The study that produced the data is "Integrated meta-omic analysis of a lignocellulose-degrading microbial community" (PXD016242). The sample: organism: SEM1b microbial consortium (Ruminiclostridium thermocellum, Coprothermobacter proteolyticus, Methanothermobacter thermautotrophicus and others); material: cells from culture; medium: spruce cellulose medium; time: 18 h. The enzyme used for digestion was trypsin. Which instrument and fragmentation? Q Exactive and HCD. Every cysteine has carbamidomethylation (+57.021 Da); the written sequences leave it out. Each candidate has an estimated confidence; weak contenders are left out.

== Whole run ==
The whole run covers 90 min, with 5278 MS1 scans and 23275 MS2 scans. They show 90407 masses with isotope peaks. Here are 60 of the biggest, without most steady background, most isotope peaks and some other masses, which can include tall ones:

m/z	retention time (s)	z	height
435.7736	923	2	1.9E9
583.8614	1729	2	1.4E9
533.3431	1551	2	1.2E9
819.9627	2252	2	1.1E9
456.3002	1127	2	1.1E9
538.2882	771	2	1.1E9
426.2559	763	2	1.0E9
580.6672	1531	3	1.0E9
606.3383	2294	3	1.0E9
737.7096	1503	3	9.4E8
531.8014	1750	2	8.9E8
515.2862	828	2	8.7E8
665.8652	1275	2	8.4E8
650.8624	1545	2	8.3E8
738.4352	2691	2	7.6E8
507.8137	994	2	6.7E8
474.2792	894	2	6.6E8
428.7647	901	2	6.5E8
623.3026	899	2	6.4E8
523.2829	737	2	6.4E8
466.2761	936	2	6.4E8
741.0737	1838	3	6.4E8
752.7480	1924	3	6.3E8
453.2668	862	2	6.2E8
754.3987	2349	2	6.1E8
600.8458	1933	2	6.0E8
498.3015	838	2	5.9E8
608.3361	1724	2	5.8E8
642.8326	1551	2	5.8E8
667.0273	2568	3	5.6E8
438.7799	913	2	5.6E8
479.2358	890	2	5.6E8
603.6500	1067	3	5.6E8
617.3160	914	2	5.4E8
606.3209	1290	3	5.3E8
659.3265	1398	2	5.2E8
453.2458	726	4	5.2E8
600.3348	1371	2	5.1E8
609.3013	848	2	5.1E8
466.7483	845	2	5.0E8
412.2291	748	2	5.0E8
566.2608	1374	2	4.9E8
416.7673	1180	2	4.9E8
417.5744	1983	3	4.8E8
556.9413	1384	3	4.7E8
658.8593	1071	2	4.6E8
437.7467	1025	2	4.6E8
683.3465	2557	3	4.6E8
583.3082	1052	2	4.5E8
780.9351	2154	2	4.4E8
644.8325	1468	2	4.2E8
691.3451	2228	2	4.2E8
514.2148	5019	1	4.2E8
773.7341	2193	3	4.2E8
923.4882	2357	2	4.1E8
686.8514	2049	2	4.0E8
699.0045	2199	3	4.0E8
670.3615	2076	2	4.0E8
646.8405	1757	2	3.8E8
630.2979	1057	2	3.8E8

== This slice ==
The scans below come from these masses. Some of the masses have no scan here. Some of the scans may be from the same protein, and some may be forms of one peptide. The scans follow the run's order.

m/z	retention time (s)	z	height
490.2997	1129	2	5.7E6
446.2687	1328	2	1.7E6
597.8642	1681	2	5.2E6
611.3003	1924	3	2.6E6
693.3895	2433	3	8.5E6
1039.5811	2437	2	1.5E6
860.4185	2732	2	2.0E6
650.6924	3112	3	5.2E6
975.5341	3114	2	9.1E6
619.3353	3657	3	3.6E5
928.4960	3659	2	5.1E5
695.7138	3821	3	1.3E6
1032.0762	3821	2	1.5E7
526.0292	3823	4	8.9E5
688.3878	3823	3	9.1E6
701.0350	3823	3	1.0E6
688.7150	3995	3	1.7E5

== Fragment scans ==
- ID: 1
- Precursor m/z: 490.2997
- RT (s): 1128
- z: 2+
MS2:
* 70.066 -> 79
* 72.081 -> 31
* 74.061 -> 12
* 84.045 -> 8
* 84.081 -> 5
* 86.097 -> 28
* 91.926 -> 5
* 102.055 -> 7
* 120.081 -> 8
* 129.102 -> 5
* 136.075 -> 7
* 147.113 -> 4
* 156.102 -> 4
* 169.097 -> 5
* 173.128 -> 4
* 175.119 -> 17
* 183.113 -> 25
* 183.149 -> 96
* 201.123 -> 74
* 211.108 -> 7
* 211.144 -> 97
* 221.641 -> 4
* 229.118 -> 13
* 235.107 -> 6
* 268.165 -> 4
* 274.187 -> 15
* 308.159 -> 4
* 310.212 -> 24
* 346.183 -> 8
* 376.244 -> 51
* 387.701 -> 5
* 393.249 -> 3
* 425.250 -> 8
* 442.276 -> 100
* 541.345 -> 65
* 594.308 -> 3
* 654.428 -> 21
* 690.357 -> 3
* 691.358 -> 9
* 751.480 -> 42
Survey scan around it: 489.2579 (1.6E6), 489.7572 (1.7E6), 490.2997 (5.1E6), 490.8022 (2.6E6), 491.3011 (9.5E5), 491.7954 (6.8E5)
Best hit: EVPIVPAVR
Confidence: very strong, 99%
From: YbbR family protein (Cthe_1165, A3DEL8, Acetivibrio thermocellus)
Peak identities: 70.066 = imm. P | 72.081 = imm. V | 84.045 = imm. E-H2O | 86.097 = imm. L/I | 102.055 = a1 | 169.097 = internal-PA | 175.119 = y1 | 183.149 = internal-PI-CO | 201.123 = a2 | 211.108 = b2-H2O | 211.144 = internal-PI | 221.641 = y4 2+ | 229.118 = b2 | 268.165 = internal-VPA | 274.187 = y2 | 308.159 = b3-H2O | 310.212 = internal-VPI | 376.244 = y7 2+ | 425.250 = y4-NH3 | 442.276 = y4 | 541.345 = y5 | 654.428 = y6 | 751.480 = y7

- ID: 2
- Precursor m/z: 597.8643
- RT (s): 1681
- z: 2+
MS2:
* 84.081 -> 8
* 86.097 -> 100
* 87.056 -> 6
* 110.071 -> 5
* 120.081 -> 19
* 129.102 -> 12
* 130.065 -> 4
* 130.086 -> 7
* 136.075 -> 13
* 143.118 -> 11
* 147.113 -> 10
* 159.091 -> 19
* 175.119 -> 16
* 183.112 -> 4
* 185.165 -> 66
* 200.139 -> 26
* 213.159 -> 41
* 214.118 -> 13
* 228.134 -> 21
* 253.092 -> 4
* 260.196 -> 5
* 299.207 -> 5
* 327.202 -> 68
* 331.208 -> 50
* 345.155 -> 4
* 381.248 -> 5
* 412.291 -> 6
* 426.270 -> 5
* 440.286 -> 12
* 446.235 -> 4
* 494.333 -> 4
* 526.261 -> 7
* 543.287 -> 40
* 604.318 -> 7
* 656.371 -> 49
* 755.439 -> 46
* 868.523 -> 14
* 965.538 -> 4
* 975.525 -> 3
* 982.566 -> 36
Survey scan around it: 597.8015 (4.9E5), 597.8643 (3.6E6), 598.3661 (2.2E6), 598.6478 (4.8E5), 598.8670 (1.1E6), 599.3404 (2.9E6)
Best hit: IVNLVLPDGVR
Confidence: very strong, 99%
From: YbbR family protein (Cthe_1165, A3DEL8, Acetivibrio thermocellus)
Peak identities: 86.097 = imm. L/I | 87.056 = imm. N | 175.119 = y1 | 185.165 = a2 | 200.139 = internal-NL-CO | 213.159 = b2 | 214.118 = internal-VN | 228.134 = internal-NL | 299.207 = a3 | 327.202 = b3 | 331.208 = y3 | 412.291 = a4 | 426.270 = internal-VNLV | 440.286 = b4 | 446.235 = y4 | 526.261 = y5-NH3 | 543.287 = y5 | 656.371 = y6 | 755.439 = y7 | 868.523 = y8 | 965.538 = y9-NH3 | 982.566 = y9

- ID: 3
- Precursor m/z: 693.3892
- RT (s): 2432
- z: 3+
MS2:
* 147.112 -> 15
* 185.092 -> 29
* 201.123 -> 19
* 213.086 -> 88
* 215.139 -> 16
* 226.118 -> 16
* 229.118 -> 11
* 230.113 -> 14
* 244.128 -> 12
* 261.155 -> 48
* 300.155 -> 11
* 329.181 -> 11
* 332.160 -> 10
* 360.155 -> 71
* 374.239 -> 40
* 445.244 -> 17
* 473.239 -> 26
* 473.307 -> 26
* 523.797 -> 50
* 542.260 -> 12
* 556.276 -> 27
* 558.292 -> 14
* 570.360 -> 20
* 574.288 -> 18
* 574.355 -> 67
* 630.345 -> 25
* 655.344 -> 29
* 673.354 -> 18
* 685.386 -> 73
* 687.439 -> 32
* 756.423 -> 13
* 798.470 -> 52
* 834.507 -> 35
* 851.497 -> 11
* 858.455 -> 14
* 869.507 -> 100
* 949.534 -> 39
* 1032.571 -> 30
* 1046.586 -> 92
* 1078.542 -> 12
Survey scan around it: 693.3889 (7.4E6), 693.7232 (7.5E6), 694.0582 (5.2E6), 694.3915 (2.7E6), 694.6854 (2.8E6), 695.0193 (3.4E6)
Best hit: KTQVLDIAYPDFITVLNK
Confidence: very strong, 99%
From: 3-phosphoshikimate 1-carboxyvinyltransferase (aroA, A3DGD9, Acetivibrio thermocellus)
Peak identities: 147.112 = y1 | 185.092 = internal-PD-CO | 201.123 = internal-TV | 213.086 = internal-PD | 215.139 = internal-IT | 229.118 = internal-LD | 230.113 = internal-TQ | 244.128 = y2-NH3 | 261.155 = y2 | 300.155 = internal-DIA | 329.181 = internal-TQV | 332.160 = internal-AYP | 360.155 = internal-PDF | 374.239 = y3 | 445.244 = internal-IAYP | 473.239 = internal-PDFI | 473.307 = y4 | 523.797 = y9 2+ | 570.360 = b5 | 574.288 = internal-PDFIT | 574.355 = y5 | 673.354 = internal-PDFITV | 685.386 = b6 | 687.439 = y6 | 798.470 = b7 | 834.507 = y7 | 851.497 = b8-H2O | 869.507 = b8 | 949.534 = y8 | 1032.571 = b9 | 1046.586 = y9

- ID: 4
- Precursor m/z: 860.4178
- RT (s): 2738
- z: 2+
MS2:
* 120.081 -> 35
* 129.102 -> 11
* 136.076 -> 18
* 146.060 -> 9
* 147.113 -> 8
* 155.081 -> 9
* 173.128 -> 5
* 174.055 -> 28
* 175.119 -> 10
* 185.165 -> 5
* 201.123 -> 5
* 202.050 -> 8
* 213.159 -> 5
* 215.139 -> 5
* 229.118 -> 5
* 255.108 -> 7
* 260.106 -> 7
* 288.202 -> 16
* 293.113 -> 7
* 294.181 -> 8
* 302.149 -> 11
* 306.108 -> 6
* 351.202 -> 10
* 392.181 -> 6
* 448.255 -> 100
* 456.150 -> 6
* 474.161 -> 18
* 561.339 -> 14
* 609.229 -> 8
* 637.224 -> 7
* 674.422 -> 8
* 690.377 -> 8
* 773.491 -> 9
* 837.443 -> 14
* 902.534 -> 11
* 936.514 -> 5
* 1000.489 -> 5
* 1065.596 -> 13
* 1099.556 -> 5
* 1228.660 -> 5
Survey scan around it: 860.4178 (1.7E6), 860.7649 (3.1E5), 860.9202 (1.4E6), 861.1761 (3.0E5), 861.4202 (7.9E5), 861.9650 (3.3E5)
Best hit: not identified

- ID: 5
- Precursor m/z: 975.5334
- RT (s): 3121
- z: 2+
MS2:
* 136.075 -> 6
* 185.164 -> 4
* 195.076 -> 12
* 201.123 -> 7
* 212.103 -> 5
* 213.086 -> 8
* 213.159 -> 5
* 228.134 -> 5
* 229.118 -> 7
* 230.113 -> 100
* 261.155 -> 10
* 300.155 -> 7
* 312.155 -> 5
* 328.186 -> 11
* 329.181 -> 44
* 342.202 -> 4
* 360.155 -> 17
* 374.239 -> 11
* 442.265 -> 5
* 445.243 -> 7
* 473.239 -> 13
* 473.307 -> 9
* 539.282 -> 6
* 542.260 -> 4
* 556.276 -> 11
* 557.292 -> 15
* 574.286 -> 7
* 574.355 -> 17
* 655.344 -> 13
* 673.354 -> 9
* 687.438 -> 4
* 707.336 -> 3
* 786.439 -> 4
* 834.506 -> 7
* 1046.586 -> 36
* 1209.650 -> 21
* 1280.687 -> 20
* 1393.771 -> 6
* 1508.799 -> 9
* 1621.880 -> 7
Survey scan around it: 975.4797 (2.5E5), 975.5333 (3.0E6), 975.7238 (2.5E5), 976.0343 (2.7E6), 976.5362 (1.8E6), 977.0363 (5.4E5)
Against scan 3, the neutral mass is about 128.09 Da lighter. The peaks in common include that scan's y2, y3, y4, y5, y6, y7 and y9. Moved by the same mass: scan 3's b5 to 442.265 (b4 here), b6 to 557.292 (b5 here).
Best hit: TQVLDIAYPDFITVLNK
Confidence: very strong, 99%
From: 3-phosphoshikimate 1-carboxyvinyltransferase (aroA, A3DGD9, Acetivibrio thermocellus)
Peak identities: 136.075 = imm. Y | 185.164 = internal-VL-CO | 201.123 = internal-TV | 212.103 = b2-H2O | 213.086 = b2-NH3 | 213.159 = internal-VL | 228.134 = internal-QV | 229.118 = internal-LD | 230.113 = b2 | 261.155 = y2 | 300.155 = internal-DIA | 312.155 = b3-NH3 | 328.186 = internal-VLD | 329.181 = b3 | 342.202 = internal-LDI | 360.155 = internal-PDF | 374.239 = y3 | 442.265 = b4 | 445.243 = internal-IAYP | 473.239 = internal-PDFI | 473.307 = y4 | 539.282 = b5-H2O | 557.292 = b5 | 574.286 = internal-PDFIT | 574.355 = y5 | 673.354 = internal-PDFITV | 687.438 = y6 | 834.506 = y7 | 1046.586 = y9 | 1209.650 = y10 | 1280.687 = y11 | 1393.771 = y12 | 1508.799 = y13 | 1621.880 = y14

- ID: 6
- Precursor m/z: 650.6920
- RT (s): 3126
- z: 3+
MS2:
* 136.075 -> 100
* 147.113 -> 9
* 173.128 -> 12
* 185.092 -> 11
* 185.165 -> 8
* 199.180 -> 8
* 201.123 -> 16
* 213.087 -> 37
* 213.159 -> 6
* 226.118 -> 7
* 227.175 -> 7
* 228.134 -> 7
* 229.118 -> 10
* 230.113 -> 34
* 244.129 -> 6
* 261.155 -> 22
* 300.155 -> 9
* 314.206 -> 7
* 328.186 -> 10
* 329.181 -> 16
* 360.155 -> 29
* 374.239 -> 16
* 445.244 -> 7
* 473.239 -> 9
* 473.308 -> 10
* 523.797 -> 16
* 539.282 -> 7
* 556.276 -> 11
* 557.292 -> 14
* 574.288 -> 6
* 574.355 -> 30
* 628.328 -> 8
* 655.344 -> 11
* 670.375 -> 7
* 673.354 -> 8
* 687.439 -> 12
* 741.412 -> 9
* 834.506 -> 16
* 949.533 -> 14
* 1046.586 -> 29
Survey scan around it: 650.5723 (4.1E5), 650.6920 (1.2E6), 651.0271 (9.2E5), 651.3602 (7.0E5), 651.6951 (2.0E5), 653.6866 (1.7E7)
The same neutral mass as scan 5, at another charge and at about the same time. Shared peaks include that scan's b5, y2, y3, y4, y5, y6, y7 and y9.
Best hit: TQVLDIAYPDFITVLNK
Confidence: very strong, 99%
From: 3-phosphoshikimate 1-carboxyvinyltransferase (aroA, A3DGD9, Acetivibrio thermocellus)
Peak identities: 136.075 = imm. Y | 147.113 = y1 | 173.128 = internal-TV-CO | 185.165 = internal-VL-CO | 201.123 = internal-TV | 213.087 = b2-NH3 | 213.159 = internal-VL | 228.134 = internal-QV | 229.118 = internal-LD | 230.113 = b2 | 244.129 = y2-NH3 | 261.155 = y2 | 300.155 = internal-DIA | 314.206 = internal-ITV | 328.186 = internal-VLD | 329.181 = b3 | 360.155 = internal-PDF | 374.239 = y3 | 445.244 = internal-IAYP | 473.239 = internal-PDFI | 473.308 = y4 | 523.797 = y9 2+ | 539.282 = b5-H2O | 557.292 = b5 | 574.288 = internal-PDFIT | 574.355 = y5 | 670.375 = b6 | 673.354 = internal-PDFITV | 687.439 = y6 | 741.412 = b7 | 834.506 = y7 | 949.533 = y8 | 1046.586 = y9

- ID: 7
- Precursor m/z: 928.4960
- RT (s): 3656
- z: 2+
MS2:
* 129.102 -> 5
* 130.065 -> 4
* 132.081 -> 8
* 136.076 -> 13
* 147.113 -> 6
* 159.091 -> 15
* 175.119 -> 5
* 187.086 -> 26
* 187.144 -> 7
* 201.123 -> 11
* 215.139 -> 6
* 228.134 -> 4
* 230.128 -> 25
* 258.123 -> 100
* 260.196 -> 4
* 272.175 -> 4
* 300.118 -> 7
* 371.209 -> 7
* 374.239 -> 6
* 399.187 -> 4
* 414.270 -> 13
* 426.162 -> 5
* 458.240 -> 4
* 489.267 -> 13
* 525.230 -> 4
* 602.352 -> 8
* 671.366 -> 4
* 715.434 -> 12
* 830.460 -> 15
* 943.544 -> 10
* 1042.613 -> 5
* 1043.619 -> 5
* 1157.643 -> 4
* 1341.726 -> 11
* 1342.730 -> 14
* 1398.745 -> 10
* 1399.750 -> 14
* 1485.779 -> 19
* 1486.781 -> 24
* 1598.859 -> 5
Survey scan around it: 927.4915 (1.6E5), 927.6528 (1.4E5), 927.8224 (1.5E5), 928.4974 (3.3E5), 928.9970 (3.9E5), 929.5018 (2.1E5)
Best hit: AWISGPSDVIDLIDNLK
Confidence: very strong, 99%
From: YbbR family protein (Cthe_1165, A3DEL8, Acetivibrio thermocellus)
Peak identities: 129.102 = y1-H2O | 147.113 = y1 | 159.091 = imm. W | 201.123 = internal-IS | 228.134 = internal-NL | 230.128 = a2 | 258.123 = b2 | 260.196 = y2 | 300.118 = internal-PSD | 371.209 = b3 | 374.239 = y3 | 399.187 = internal-PSDV | 458.240 = b4 | 489.267 = y4 | 602.352 = y5 | 671.366 = y12 2+ | 715.434 = y6 | 830.460 = y7 | 943.544 = y8 | 1042.613 = y9 | 1043.619 = y9 iso1 | 1157.643 = y10 | 1341.726 = y12 | 1342.730 = y12 iso1 | 1398.745 = y13 | 1399.750 = y13 iso1 | 1485.779 = y14 | 1486.781 = y14 iso1 | 1598.859 = y15

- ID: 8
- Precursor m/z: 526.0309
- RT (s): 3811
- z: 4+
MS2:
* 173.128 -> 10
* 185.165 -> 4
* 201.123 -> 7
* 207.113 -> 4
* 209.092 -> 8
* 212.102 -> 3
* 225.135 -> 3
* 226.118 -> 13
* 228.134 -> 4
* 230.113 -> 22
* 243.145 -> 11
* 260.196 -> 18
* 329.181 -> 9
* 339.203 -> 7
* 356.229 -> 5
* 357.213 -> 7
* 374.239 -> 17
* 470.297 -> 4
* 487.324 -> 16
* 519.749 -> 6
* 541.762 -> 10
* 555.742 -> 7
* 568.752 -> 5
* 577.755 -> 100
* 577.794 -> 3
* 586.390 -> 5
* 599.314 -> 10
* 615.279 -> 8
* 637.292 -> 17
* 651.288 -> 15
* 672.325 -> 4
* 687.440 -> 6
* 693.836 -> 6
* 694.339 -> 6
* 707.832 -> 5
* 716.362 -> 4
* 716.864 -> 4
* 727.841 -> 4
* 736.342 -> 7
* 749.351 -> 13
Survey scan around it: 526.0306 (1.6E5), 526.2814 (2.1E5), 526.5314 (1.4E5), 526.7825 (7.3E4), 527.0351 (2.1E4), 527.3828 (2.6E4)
Against scan 6, this peptide measures about 151.04 Da heavier. Shared peaks include scan 6's b2 and b3. Shifted by that mass, divided by the ion's charge: that scan's y9 2+ to 599.314 (y10 2+ here).
Best hit: TQVLDIAYPDFITVLNKL and a potassium ion in place of a proton (+37.956 Da), position not fixed by the fragments
Confidence: strong, 90%
From: 3-phosphoshikimate 1-carboxyvinyltransferase (aroA, A3DGD9, Acetivibrio thermocellus)
Peak identities: 212.102 = b2-H2O | 230.113 = b2 | 260.196 = y2 | 329.181 = b3 | 356.229 = y3-H2O | 357.213 = y3-NH3 | 374.239 = y3 | 470.297 = y4-NH3 | 487.324 = y4 | 586.390 = y5 | 599.314 = y10 2+ | 687.440 = y6 | 716.362 = y12 2+ | 716.864 = y12 2+ iso1

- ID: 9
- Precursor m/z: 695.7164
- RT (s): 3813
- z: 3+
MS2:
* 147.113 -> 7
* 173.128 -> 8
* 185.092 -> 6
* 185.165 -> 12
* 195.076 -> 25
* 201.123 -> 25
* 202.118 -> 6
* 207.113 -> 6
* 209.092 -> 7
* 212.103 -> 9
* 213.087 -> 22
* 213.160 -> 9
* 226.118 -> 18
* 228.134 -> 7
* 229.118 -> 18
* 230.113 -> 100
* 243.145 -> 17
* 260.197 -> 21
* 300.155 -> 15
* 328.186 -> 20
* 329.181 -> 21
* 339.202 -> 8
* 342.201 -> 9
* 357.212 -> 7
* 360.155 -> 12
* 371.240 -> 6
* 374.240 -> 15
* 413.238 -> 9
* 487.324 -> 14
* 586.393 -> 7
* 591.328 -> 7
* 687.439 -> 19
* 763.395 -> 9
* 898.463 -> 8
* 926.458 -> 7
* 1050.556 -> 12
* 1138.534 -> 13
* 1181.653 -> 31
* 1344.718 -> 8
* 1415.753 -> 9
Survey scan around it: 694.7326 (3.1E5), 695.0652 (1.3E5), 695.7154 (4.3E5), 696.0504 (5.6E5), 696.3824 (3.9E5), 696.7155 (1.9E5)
Compared with scan 8, this peptide measures about 15.97 Da lighter. Recurring here: scan 8's b2, b3, y2, y3, y4, y5 and y6. Moved by the same mass, divided by the ion's charge: scan 8's y10 2+ to 591.328.
Best hit: TQVLDIAYPDFITVLNKL and a sodium ion in place of a proton (+21.982 Da), position not fixed by the fragments
Confidence: strong, 90%
From: 3-phosphoshikimate 1-carboxyvinyltransferase (aroA, A3DGD9, Acetivibrio thermocellus)
Peak identities: 173.128 = internal-TV-CO | 185.165 = internal-VL-CO | 201.123 = internal-TV | 202.118 = a2 | 212.103 = b2-H2O | 213.087 = b2-NH3 | 213.160 = internal-VL | 228.134 = internal-QV | 229.118 = internal-LD | 230.113 = b2 | 243.145 = internal-NK | 260.197 = y2 | 300.155 = internal-DIA | 328.186 = internal-VLD | 329.181 = b3 | 342.201 = internal-LDI | 357.212 = y3-NH3 | 374.240 = y3 | 413.238 = internal-LDIA | 487.324 = y4 | 586.393 = y5 | 591.328 = y10 2+ | 687.439 = y6 | 1138.534 = b10 | 1181.653 = y10 | 1344.718 = y11 | 1415.753 = y12

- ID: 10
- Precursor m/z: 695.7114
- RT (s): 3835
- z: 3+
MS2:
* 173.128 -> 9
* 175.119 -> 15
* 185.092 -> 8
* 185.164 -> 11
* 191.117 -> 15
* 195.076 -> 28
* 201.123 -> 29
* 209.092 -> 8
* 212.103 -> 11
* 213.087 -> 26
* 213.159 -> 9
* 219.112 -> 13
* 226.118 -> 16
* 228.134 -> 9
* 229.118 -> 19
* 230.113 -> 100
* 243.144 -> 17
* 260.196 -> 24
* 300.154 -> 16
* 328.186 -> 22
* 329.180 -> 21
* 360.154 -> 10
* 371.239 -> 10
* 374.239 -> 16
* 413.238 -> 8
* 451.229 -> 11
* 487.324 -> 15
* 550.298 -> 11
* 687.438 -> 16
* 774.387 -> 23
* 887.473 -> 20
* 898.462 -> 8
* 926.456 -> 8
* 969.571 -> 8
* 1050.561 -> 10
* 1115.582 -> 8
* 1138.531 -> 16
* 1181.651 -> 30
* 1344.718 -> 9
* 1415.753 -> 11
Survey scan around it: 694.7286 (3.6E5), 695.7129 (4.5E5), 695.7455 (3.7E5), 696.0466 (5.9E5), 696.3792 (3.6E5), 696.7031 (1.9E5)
Same precursor as scan 9 and at about the same time. Recurring here: that scan's b10, y2, y3, y4, y6, y10, y11 and y12.
Best hit: TQVLDIAYPDFITVLNKL with a sodium ion in place of a proton (+21.982 Da); the site is not settled
Confidence: strong, 90%
From: 3-phosphoshikimate 1-carboxyvinyltransferase (aroA, A3DGD9, Acetivibrio thermocellus)
Peak identities: 173.128 = internal-TV-CO | 185.164 = internal-VL-CO | 201.123 = internal-TV | 212.103 = b2-H2O | 213.087 = b2-NH3 | 213.159 = internal-VL | 228.134 = internal-QV | 229.118 = internal-LD | 230.113 = b2 | 243.144 = internal-NK | 260.196 = y2 | 300.154 = internal-DIA | 328.186 = internal-VLD | 329.180 = b3 | 374.239 = y3 | 413.238 = internal-LDIA | 487.324 = y4 | 687.438 = y6 | 1138.531 = b10 | 1181.651 = y10 | 1344.718 = y11 | 1415.753 = y12

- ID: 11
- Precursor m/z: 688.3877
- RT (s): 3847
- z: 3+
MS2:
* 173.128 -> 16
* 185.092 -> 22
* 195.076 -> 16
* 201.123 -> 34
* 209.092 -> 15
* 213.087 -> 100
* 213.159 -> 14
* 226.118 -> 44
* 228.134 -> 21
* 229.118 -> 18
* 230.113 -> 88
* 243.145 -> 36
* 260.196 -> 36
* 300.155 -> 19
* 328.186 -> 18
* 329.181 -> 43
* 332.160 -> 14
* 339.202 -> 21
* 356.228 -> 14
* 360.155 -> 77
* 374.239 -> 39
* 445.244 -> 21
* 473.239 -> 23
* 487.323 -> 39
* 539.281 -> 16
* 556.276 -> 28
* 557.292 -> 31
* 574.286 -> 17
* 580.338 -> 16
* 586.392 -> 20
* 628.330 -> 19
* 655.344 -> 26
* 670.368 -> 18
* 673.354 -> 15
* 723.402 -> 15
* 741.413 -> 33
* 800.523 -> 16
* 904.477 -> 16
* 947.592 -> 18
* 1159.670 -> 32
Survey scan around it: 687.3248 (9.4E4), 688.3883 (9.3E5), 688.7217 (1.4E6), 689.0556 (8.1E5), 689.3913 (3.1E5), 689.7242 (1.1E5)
Compared with scan 10, the neutral mass is about 21.97 Da lighter. Recurring here: scan 10's b2, b3, y2, y3 and y4. Moved by the same mass: that scan's y10 to 1159.670.
Best hit: TQVLDIAYPDFITVLNKL
Confidence: very strong, 99%
From: 3-phosphoshikimate 1-carboxyvinyltransferase (aroA, A3DGD9, Acetivibrio thermocellus)
Peak identities: 173.128 = internal-TV-CO | 201.123 = internal-TV | 213.087 = b2-NH3 | 213.159 = internal-VL | 228.134 = internal-QV | 229.118 = internal-LD | 230.113 = b2 | 243.145 = internal-NK | 260.196 = y2 | 300.155 = internal-DIA | 328.186 = internal-VLD | 329.181 = b3 | 332.160 = internal-AYP | 356.228 = y3-H2O | 360.155 = internal-PDF | 374.239 = y3 | 445.244 = internal-IAYP | 473.239 = internal-PDFI | 487.323 = y4 | 539.281 = b5-H2O | 557.292 = b5 | 574.286 = internal-PDFIT | 580.338 = y10 2+ | 586.392 = y5 | 673.354 = internal-PDFITV | 723.402 = b7-H2O | 741.413 = b7 | 800.523 = y7 | 904.477 = b8 | 947.592 = y8 | 1159.670 = y10

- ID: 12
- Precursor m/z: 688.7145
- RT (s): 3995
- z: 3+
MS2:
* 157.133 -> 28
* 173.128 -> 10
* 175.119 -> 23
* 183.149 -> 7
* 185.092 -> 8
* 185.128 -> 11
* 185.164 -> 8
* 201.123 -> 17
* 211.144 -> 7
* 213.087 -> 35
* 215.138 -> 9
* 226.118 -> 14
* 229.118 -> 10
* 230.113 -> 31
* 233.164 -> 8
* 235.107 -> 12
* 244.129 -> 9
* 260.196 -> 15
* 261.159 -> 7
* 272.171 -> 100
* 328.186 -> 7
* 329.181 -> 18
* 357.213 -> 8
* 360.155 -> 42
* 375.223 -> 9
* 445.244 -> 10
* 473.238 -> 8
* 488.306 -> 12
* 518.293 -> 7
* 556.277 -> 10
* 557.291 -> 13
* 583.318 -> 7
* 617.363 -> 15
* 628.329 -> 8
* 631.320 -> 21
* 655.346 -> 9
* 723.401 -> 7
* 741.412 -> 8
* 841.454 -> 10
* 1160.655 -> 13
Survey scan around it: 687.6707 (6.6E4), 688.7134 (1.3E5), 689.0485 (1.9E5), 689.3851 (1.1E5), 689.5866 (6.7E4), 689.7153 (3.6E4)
Relative to scan 11, the neutral mass is about 0.98 Da heavier. Recurring here: that scan's b2, b3, b5, b7 and y2. Moved by the same mass: scan 11's y3 to 375.223, y4 to 488.306, y10 to 1160.655.
Best hit: TQVLDIAYPDFITVLN[+0.9840]KL
Confidence: strong, 90%
From: 3-phosphoshikimate 1-carboxyvinyltransferase (aroA, A3DGD9, Acetivibrio thermocellus)
Peak identities: 213.087 = b2-NH3 | 230.113 = b2 | 260.196 = y2 | 328.186 = internal-VLD | 329.181 = b3 | 357.213 = y3-H2O | 360.155 = internal-PDF | 375.223 = y3 | 445.244 = internal-IAYP | 473.238 = internal-PDFI | 488.306 = y4 | 557.291 = b5 | 723.401 = b7-H2O | 741.412 = b7 | 1160.655 = y10

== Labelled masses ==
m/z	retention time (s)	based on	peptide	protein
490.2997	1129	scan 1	EVPIVPAVR	YbbR family protein (A3DEL8)
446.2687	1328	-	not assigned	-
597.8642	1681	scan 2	IVNLVLPDGVR	YbbR family protein (A3DEL8)
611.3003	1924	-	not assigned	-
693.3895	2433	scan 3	KTQVLDIAYPDFITVLNK	aroA
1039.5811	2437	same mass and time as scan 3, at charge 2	KTQVLDIAYPDFITVLNK	aroA
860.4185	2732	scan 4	not assigned	-
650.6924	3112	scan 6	TQVLDIAYPDFITVLNK	aroA
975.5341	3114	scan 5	TQVLDIAYPDFITVLNK	aroA
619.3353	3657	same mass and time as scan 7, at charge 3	AWISGPSDVIDLIDNLK	YbbR family protein (A3DEL8)
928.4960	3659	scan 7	AWISGPSDVIDLIDNLK	YbbR family protein (A3DEL8)
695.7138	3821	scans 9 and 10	TQVLDIAYPDFITVLNKL plus a sodium ion in place of a proton (+21.982 Da), site not determined	aroA
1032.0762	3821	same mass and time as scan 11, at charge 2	TQVLDIAYPDFITVLNKL	aroA
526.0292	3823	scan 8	TQVLDIAYPDFITVLNKL, carrying a potassium ion in place of a proton (+37.956 Da) at an undetermined site	aroA
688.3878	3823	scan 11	TQVLDIAYPDFITVLNKL	aroA
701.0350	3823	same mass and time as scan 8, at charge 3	TQVLDIAYPDFITVLNKL with a potassium ion in place of a proton (+37.956 Da); the site is not settled	aroA
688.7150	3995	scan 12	TQVLDIAYPDFITVLN[+0.9840]KL	aroA

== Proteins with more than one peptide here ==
- Scans 1, 2 and 7: 3 peptides of YbbR family protein (Cthe_1165, A3DEL8, Acetivibrio thermocellus). These scans cover residues 223-231, 250-266 and 282-292 of its 403 residues.
- Scans 3, 5, 6, 8, 9, 10, 11 and 12: 3 peptides of 3-phosphoshikimate 1-carboxyvinyltransferase (aroA, A3DGD9, Acetivibrio thermocellus). These scans cover residues 405-423 of its 423 residues.